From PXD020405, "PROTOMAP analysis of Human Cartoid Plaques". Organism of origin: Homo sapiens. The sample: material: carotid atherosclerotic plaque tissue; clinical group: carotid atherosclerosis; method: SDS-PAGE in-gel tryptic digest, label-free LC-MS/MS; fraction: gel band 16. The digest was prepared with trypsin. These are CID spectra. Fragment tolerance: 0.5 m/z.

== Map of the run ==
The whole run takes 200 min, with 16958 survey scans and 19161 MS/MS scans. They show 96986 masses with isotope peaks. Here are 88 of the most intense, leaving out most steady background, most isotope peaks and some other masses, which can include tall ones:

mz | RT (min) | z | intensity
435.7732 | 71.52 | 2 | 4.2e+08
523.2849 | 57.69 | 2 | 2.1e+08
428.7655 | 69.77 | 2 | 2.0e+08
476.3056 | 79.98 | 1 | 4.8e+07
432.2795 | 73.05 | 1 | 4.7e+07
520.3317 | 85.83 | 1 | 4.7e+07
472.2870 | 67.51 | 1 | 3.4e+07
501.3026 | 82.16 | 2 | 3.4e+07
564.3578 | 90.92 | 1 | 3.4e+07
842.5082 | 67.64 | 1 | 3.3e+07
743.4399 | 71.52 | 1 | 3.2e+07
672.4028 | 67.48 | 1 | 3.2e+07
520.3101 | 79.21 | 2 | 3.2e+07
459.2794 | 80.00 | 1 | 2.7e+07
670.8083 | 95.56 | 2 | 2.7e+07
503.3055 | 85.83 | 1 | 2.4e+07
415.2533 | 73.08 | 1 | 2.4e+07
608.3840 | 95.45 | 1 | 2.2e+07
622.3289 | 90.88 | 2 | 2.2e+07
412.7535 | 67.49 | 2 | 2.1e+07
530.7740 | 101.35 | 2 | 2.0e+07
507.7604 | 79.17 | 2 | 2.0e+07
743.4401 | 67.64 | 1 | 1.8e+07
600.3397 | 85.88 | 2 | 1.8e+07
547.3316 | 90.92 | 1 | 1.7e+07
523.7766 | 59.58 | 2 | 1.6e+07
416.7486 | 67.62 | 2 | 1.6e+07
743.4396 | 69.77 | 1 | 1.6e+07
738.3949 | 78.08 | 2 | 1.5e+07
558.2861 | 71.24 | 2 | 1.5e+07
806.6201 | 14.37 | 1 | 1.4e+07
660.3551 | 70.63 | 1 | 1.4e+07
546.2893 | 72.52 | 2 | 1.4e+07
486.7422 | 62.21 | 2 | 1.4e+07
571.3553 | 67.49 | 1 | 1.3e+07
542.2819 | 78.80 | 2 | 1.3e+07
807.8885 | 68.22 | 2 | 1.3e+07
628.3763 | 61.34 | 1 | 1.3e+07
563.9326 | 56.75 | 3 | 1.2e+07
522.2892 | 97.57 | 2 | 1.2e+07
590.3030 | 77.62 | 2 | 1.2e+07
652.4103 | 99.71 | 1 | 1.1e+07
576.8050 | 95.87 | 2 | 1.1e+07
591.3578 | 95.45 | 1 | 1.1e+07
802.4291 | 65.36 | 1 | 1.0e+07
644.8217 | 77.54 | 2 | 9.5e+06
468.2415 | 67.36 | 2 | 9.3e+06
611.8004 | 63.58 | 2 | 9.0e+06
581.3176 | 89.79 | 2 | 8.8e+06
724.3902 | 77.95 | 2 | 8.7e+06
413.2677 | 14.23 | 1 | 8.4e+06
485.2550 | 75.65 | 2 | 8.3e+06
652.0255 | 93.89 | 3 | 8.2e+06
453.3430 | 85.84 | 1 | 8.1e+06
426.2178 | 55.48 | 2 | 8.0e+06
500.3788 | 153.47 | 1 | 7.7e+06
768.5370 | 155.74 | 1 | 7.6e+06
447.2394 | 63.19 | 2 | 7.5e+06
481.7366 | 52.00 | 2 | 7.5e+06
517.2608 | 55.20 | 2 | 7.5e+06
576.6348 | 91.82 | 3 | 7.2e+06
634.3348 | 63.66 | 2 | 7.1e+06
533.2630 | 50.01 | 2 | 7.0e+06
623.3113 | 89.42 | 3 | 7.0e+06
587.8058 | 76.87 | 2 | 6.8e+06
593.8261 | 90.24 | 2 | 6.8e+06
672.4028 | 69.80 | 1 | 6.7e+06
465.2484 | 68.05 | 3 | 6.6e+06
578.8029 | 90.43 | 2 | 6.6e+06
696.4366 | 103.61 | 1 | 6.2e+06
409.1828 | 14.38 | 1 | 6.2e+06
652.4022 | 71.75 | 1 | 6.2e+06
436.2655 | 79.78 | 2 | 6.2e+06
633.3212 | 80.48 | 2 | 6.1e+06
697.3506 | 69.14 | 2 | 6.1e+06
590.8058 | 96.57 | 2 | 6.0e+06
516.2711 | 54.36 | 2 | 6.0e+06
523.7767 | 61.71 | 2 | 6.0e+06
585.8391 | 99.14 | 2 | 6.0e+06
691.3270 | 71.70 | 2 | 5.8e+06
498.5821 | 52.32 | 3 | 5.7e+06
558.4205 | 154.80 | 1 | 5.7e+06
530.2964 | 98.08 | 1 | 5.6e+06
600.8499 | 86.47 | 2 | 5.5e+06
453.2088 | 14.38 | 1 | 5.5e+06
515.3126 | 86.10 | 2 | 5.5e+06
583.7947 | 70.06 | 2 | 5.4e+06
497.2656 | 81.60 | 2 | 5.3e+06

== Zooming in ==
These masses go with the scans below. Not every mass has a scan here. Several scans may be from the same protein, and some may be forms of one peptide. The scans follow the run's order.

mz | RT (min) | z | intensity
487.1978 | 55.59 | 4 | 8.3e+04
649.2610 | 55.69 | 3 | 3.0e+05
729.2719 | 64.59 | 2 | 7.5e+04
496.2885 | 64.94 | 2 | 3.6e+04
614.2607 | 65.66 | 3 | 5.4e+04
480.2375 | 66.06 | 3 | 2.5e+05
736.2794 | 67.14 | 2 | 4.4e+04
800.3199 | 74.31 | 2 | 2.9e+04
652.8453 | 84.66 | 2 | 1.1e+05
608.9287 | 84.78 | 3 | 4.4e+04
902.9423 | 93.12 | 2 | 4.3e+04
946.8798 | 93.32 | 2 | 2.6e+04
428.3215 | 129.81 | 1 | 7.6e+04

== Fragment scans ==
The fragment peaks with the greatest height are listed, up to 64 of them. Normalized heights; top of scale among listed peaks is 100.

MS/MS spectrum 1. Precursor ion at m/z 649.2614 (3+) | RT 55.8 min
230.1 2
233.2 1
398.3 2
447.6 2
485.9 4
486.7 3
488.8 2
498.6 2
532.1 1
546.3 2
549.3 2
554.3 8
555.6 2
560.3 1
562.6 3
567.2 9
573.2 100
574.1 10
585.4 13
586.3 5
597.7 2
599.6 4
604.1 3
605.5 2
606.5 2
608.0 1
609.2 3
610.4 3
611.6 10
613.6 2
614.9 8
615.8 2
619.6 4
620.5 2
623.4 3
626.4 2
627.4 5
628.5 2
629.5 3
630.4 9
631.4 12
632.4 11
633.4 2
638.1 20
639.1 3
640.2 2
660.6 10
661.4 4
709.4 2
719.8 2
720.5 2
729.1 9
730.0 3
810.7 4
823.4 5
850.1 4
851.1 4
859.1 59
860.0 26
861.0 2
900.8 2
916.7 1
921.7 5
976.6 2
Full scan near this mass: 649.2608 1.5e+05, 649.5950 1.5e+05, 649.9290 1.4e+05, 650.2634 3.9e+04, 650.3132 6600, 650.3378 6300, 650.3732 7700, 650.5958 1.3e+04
Fragment ions:
| m/z | ion |
|---|---|
| 709.4 | y6 |
| 823.4 | y7 |
| 485.9 | y8++ |
| 554.3 | y9++ |
| 660.6 | y11++ |
| 729.1 | y12++ |
| 859.1 | y14++ |
| 573.2 | y14+++ |
| 230.1 | b2 |
| 627.4 | b5 |
| 609.2 | b5-H2O |
| 611.6 | y10++ or y15+++ |
| 628.5 | b5 iso1 |
Call: NDPYHPDHFNC[Carbamidomethyl]ANC[Carbamidomethyl]GK - confident

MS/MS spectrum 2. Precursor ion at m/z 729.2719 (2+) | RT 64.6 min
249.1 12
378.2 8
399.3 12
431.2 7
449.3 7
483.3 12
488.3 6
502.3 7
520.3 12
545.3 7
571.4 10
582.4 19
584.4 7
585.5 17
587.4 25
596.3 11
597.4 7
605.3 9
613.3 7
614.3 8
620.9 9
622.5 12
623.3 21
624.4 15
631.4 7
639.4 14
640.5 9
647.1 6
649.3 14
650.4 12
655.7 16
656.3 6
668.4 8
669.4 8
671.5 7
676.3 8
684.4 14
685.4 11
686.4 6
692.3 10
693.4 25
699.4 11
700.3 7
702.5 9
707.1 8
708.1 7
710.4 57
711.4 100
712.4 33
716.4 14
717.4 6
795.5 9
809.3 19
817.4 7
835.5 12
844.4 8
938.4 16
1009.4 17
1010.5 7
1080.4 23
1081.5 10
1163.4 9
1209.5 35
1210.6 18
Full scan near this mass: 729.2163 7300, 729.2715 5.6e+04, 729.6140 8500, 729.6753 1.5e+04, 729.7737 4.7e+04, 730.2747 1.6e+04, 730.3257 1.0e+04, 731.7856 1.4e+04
Fragment ions:
| m/z | ion |
|---|---|
| 378.2 | y3 |
| 449.3 | y4 |
| 520.3 | y5 |
| 649.3 | y6 |
| 835.5 | y8 |
| 623.3 | b5 |
| 809.3 | b7 |
| 938.4 | b8 |
| 1009.4 | b9 |
| 1080.4 | b10 |
| 1209.5 | b11 |
| 431.2 | y4-H2O |
| 502.3 | y5-H2O |
| 631.4 | y6-H2O |
| 817.4 | y8-H2O |
| 1163.4 | y11-H2O |
| 605.3 | b5-H2O |
| 249.1 | y2 or a2 |
| 1010.5 | b9 iso1 |
| 1081.5 | b10 iso1 |
| 1210.6 | b11 iso1 |
Call: FEC[Carbamidomethyl]GEGEEAAETE - confident

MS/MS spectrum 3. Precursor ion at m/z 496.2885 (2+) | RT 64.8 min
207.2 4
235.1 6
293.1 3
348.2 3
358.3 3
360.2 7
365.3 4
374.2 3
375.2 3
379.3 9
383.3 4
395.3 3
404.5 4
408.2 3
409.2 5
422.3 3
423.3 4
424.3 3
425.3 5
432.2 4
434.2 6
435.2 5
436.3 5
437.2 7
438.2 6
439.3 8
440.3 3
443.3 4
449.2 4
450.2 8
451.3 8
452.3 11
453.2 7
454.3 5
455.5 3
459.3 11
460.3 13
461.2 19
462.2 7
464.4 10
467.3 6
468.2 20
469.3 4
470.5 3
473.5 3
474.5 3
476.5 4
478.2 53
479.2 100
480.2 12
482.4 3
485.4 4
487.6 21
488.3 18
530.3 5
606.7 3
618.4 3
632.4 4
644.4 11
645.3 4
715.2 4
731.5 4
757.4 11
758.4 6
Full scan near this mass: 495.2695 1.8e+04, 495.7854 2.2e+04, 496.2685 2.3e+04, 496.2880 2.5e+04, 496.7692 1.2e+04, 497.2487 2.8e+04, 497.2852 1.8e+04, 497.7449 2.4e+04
Fragment ions:
| m/z | ion |
|---|---|
| 644.4 | y5 |
| 757.4 | y6 |
| 379.3 | y6++ |
| 235.1 | b2 |
| 348.2 | b3 |
| 461.2 | b4 |
| 443.3 | b4-H2O |
| 487.6 | precursor-H2O++ |
| 462.2 | b4 iso1 |
| 645.3 | y5 iso1 |
| 758.4 | y6 iso1 |
Call: M[Oxidation]SLLRSLR - probable

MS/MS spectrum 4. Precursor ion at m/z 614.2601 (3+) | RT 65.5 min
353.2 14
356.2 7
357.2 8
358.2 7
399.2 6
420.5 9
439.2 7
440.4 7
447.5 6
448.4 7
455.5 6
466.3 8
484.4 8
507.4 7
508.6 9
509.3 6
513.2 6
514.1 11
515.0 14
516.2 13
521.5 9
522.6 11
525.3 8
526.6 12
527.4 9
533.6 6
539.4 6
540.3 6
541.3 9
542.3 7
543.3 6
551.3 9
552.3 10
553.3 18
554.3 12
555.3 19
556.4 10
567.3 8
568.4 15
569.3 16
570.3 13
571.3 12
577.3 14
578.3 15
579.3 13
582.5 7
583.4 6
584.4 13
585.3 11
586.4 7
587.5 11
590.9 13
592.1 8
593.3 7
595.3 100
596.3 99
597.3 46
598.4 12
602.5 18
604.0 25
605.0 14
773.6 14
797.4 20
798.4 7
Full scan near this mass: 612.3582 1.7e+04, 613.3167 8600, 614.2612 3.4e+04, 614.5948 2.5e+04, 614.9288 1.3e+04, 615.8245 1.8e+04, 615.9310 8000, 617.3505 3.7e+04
Fragment ions:
| m/z | ion |
|---|---|
| 521.5 | y4 |
| 797.4 | y6 |
| 357.2 | b3 |
| 466.3 | b8++ |
Call: NKNDDDNDIM[Oxidation]ETLC[Carbamidomethyl]K - confident

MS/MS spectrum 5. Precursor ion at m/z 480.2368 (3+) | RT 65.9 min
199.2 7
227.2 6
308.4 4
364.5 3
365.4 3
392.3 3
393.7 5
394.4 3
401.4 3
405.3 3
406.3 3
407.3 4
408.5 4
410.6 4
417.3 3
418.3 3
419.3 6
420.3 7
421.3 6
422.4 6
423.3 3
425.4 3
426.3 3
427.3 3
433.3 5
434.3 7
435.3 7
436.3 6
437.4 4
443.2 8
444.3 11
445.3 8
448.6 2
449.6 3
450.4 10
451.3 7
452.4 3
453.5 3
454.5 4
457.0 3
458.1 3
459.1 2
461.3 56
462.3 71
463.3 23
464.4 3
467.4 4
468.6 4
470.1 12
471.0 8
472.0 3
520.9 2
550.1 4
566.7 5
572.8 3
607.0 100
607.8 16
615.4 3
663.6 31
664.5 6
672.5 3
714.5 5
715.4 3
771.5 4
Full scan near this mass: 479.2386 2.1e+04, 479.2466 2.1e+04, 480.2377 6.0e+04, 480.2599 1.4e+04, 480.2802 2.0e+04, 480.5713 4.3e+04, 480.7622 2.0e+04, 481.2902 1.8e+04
Fragment ions:
| m/z | ion |
|---|---|
| 615.4 | y5 |
| 607.0 | y12++ |
Call: [Gln->pyro-Glu]-QDMTPGGGPGARRR - unlikely

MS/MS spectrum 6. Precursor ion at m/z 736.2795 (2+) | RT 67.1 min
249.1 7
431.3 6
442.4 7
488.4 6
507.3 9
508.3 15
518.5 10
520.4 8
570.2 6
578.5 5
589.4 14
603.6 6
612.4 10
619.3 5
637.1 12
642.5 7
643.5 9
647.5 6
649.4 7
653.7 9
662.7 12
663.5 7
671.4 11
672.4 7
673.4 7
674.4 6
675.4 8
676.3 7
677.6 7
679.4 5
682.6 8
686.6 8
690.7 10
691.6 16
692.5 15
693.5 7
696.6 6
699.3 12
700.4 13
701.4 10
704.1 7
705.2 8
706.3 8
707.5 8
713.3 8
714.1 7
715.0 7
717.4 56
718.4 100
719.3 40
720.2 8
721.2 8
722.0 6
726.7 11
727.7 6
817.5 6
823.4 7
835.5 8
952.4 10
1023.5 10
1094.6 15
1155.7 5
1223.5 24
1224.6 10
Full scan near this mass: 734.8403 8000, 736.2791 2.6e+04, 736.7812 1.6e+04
Compared with scan 2, the neutral mass is about 14.02 Da heavier. The peaks in common include that scan's y5, y6 and y8. Moved by the same mass: that scan's b7 to 823.4, b8 to 952.4, b9 to 1023.5, b10 to 1094.6, b11 to 1223.5.
Fragment ions:
| m/z | ion |
|---|---|
| 520.4 | y5 |
| 649.4 | y6 |
| 835.5 | y8 |
| 508.3 | b4 |
| 823.4 | b7 |
| 952.4 | b8 |
| 1023.5 | b9 |
| 1094.6 | b10 |
| 1223.5 | b11 |
| 431.3 | y4-H2O |
| 817.5 | y8-H2O |
| 619.3 | b5-H2O |
| 1224.6 | b11 iso1 |
Call: FEC[Propionamide]GEGEEAAETE - likely

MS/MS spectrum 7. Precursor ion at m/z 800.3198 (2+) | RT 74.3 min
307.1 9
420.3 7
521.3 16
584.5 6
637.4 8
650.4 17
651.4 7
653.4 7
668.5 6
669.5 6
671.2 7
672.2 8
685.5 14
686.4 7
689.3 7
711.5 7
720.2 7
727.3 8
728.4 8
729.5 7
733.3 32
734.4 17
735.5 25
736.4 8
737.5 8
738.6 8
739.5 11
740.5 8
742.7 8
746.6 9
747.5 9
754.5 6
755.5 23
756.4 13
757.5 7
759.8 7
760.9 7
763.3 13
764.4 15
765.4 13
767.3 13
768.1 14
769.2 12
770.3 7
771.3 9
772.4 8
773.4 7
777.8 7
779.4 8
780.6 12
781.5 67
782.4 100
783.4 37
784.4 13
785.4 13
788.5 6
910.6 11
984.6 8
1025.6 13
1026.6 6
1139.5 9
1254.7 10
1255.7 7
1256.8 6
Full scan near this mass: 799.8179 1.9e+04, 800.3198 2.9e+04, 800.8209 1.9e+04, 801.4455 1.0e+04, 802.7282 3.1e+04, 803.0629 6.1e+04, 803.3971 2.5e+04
Fragment ions:
| m/z | ion |
|---|---|
| 307.1 | y2 |
| 420.3 | y3 |
| 521.3 | y4 |
| 650.4 | y5 |
| 910.6 | y7 |
| 1025.6 | y8 |
| 1139.5 | y9 |
| 1254.7 | y10 |
| 685.5 | y11++ |
| 689.3 | b6 |
| 779.4 | y6-H2O |
| 671.2 | b6-H2O |
| 672.2 | b6-NH3 |
| 651.4 | y5 iso1 |
| 1026.6 | y8 iso1 |
| 1255.7 | y10 iso1 |
Call: NDDDNDIM[Oxidation]ETLC[Carbamidomethyl]K selected as M+1 - confident

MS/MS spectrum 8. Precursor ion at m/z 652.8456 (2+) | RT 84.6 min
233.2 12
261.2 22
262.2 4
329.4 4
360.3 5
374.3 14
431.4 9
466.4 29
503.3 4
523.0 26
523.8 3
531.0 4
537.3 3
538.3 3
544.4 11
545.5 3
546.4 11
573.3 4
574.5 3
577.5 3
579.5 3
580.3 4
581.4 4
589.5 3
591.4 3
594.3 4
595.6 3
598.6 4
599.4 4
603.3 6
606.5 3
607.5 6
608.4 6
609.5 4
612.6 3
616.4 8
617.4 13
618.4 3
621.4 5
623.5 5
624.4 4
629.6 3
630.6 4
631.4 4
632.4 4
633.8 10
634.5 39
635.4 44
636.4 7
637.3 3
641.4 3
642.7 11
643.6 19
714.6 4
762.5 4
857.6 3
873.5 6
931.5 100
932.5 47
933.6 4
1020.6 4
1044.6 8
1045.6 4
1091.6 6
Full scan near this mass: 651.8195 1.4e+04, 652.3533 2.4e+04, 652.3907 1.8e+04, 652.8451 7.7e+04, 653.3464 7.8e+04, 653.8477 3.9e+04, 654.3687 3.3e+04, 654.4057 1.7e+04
Fragment ions:
| m/z | ion |
|---|---|
| 616.4 | y5 |
| 931.5 | y8 |
| 466.4 | y8++ |
| 374.3 | b3 |
| 503.3 | b4 |
| 599.4 | y5-NH3 |
Call: MKNEN[Deamidated]ADKLLK - unlikely

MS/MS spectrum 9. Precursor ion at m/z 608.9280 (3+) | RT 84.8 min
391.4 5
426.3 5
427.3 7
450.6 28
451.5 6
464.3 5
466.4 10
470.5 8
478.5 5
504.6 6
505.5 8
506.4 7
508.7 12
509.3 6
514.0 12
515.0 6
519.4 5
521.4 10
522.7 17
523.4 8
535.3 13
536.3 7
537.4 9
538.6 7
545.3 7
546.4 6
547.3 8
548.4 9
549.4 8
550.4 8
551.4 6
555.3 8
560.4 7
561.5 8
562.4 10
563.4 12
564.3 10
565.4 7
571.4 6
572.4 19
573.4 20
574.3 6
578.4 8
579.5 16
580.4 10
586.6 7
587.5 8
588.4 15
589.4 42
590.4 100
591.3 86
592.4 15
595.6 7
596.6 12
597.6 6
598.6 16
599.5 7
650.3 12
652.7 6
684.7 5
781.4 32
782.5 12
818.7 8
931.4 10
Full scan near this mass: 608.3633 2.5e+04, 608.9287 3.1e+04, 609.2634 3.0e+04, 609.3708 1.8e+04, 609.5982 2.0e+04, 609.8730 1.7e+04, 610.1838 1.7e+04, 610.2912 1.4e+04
Compared with scan 4, the neutral mass is about 16.00 Da lighter. Shared peaks include that scan's b8++ and y4. Shifted by that mass: that scan's y6 to 781.4.
Fragment ions:
| m/z | ion |
|---|---|
| 521.4 | y4 |
| 650.3 | y5 |
| 781.4 | y6 |
| 505.5 | y8++ |
| 562.4 | y9++ |
| 931.4 | b8 |
| 466.4 | b8++ |
| 522.7 | b9++ |
| 588.4 | b10++ |
| 579.5 | b10-H2O++ |
| 782.5 | y6 iso1 |
Call: NKNDDDNDIMETLC[Carbamidomethyl]K - confident

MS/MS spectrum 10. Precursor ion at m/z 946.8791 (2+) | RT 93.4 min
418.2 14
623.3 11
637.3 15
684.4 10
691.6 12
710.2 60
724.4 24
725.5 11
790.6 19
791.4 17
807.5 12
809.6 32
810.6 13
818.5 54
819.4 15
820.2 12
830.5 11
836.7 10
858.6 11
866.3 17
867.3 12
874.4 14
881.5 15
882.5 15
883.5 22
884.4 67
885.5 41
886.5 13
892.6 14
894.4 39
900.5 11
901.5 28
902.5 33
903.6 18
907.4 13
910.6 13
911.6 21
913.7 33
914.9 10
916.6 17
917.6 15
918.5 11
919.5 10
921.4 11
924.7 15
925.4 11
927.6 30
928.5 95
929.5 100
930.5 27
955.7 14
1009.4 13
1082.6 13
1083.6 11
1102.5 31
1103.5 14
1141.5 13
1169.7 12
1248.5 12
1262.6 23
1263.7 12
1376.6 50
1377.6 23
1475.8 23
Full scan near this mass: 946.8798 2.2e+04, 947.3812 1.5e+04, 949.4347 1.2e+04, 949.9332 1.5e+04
Fragment ions:
| m/z | ion |
|---|---|
| 637.3 | y5 |
| 724.4 | y6 |
| 884.4 | y7 |
| 1102.5 | y9 |
| 1262.6 | y10 |
| 1376.6 | y11 |
| 818.5 | y13++ |
| 911.6 | y14++ |
| 418.2 | b3 |
| 1009.4 | b8 |
| 902.5 | y14-H2O++ |
| 921.4 | b7-NH3 |
| 1141.5 | a9 |
| 725.5 | y6 iso1 |
| 885.5 | y7 iso1 |
| 1103.5 | y9 iso1 |
| 1263.7 | y10 iso1 |
| 1377.6 | y11 iso1 |
Call: AWC[Carbamidomethyl]VNC[Carbamidomethyl]FAC[Carbamidomethyl]STC[Propionamide]NTK - likely

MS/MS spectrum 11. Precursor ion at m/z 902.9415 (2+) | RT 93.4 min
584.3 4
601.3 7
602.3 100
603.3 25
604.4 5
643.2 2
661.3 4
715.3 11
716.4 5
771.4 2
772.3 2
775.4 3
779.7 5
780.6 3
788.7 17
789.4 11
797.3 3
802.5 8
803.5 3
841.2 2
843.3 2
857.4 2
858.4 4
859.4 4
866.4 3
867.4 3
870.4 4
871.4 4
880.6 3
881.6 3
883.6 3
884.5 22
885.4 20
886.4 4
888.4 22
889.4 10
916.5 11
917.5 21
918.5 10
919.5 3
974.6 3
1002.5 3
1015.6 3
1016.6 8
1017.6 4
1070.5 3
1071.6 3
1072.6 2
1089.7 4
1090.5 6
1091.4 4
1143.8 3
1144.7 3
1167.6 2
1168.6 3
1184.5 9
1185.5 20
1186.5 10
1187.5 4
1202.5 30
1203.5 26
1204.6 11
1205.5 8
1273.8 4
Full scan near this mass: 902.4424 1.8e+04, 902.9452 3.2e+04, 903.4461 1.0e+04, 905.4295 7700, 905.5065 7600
Fragment ions:
| m/z | ion |
|---|---|
| 789.4 | y7 |
| 1015.6 | y9 |
| 1016.6 | b8 |
| 1017.6 | b8 iso1 |
Call: HEHEAWPEDLISLTK - possible; NAMGC[Carbamidomethyl]QILENRNGSLK - unlikely
More than one peptide fits the precursor and some of the fragments.

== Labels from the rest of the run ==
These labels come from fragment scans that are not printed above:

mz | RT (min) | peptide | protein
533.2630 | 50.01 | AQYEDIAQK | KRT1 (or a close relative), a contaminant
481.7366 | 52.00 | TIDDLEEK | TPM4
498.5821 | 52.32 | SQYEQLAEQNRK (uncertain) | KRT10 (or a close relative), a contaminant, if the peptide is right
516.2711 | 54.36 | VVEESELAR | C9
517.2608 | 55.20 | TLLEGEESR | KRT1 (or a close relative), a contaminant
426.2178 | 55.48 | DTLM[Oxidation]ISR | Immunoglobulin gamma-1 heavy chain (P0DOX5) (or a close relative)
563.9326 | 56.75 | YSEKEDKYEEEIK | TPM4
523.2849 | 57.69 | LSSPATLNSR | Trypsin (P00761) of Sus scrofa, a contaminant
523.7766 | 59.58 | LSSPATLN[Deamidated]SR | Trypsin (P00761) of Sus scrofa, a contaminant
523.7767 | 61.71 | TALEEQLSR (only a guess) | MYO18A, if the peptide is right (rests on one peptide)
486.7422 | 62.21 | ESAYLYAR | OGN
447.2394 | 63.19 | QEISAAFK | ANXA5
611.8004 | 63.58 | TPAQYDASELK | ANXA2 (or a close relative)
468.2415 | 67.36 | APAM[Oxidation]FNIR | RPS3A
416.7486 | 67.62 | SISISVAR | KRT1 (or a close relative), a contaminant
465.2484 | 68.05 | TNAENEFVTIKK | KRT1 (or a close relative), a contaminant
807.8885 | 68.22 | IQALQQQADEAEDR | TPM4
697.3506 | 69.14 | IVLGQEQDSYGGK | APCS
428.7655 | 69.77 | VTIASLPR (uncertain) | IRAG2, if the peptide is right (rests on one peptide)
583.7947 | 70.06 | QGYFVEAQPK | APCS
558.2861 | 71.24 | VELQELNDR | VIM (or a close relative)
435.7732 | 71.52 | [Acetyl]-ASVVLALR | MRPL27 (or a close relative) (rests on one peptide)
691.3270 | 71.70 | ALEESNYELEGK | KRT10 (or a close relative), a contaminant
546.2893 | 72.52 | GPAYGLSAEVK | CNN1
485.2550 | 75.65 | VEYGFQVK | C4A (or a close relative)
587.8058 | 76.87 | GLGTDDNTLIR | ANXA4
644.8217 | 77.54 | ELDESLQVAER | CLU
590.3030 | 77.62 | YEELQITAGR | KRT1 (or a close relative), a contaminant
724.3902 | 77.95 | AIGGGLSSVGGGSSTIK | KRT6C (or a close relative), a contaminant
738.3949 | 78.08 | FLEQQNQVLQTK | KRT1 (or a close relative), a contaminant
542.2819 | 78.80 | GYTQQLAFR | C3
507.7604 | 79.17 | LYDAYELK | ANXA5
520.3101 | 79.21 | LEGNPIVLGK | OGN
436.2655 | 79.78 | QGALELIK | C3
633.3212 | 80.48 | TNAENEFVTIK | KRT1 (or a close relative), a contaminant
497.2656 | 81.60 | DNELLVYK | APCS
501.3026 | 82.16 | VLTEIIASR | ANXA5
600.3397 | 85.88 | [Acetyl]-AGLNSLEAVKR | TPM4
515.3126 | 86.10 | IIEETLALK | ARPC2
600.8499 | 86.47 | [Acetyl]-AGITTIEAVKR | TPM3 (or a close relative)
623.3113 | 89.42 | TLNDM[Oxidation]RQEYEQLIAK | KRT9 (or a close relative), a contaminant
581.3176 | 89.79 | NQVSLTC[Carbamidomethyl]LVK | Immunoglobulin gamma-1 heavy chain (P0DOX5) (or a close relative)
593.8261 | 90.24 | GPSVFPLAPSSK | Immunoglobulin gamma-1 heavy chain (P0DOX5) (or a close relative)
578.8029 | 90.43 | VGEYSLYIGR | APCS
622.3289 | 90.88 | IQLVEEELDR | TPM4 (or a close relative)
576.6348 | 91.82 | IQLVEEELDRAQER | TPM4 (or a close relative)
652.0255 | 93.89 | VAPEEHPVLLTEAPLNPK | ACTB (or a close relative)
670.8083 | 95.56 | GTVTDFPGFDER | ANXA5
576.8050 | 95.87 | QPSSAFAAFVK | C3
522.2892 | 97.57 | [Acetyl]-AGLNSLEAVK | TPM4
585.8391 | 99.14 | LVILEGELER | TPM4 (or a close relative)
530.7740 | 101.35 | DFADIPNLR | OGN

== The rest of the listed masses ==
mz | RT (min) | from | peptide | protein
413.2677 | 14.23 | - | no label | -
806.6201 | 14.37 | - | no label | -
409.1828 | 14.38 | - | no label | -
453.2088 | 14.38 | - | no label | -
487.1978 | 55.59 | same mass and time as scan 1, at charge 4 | NDPYHPDHFNC[Carbamidomethyl]ANC[Carbamidomethyl]GK | LIMS1
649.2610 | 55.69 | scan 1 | NDPYHPDHFNC[Carbamidomethyl]ANC[Carbamidomethyl]GK | LIMS1
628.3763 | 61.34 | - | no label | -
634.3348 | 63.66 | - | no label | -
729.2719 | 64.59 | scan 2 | FEC[Carbamidomethyl]GEGEEAAETE | TSFM
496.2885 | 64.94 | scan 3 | M[Oxidation]SLLRSLR | TSFM
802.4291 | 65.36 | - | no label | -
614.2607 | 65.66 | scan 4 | NKNDDDNDIM[Oxidation]ETLC[Carbamidomethyl]K | SFRP2
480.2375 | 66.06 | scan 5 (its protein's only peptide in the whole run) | [Gln->pyro-Glu]-QDMTPGGGPGARRR (only a guess) | LRP10, if the peptide is right (rests on one peptide)
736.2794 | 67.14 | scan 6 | FEC[Propionamide]GEGEEAAETE (uncertain) | TSFM, if the peptide is right
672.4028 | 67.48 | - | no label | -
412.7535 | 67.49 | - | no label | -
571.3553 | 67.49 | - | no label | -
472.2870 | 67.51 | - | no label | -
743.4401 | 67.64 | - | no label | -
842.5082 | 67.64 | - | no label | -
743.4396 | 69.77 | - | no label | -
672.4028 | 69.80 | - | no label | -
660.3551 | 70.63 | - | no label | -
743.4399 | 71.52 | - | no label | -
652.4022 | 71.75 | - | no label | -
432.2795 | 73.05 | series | probably an ethoxylated polymer, one of a series 44.026 Da apart in neutral mass | -
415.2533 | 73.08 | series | probably an ethoxylated polymer, one of a series 44.026 Da apart in neutral mass | -
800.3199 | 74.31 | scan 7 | NDDDNDIM[Oxidation]ETLC[Carbamidomethyl]K selected as M+1 | SFRP2
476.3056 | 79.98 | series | probably an ethoxylated polymer, one of a series 44.026 Da apart in neutral mass | -
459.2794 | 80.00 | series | probably an ethoxylated polymer, one of a series 44.026 Da apart in neutral mass | -
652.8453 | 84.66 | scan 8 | MKNEN[Deamidated]ADKLLK (only a guess) | CCDC80, if the peptide is right
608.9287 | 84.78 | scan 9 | NKNDDDNDIMETLC[Carbamidomethyl]K | SFRP2
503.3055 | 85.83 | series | probably an ethoxylated polymer, one of a series 44.026 Da apart in neutral mass | -
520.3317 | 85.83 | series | probably an ethoxylated polymer, one of a series 44.026 Da apart in neutral mass | -
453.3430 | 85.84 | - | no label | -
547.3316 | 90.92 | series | probably an ethoxylated polymer, one of a series 44.026 Da apart in neutral mass | -
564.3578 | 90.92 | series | probably an ethoxylated polymer, one of a series 44.026 Da apart in neutral mass | -
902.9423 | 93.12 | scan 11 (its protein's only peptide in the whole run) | HEHEAWPEDLISLTK (uncertain) | NBAS, if the peptide is right (rests on one peptide)
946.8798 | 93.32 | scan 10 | AWC[Carbamidomethyl]VNC[Carbamidomethyl]FAC[Carbamidomethyl]STC[Propionamide]NTK (uncertain) | LIMS1, if the peptide is right
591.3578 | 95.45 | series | probably an ethoxylated polymer, one of a series 44.026 Da apart in neutral mass | -
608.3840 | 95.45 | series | probably an ethoxylated polymer, one of a series 44.026 Da apart in neutral mass | -
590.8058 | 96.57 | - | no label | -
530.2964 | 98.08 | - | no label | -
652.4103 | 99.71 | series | probably an ethoxylated polymer, one of a series 44.026 Da apart in neutral mass | -
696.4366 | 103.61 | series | probably an ethoxylated polymer, one of a series 44.026 Da apart in neutral mass | -
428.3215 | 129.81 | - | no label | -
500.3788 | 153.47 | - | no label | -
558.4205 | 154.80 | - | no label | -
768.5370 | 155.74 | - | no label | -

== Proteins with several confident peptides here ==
- Scans 2 and 3: 2 peptides of Elongation factor Ts, mitochondrial (TSFM, P43897). These scans cover residues 1-8 and 313-325 of its 325 residues. Scan 6 may belong here too.
- Scans 4, 7 and 9: 2 peptides of Secreted frizzled-related protein 2 (SFRP2, Q96HF1). These scans cover residues 177-191 of its 295 residues.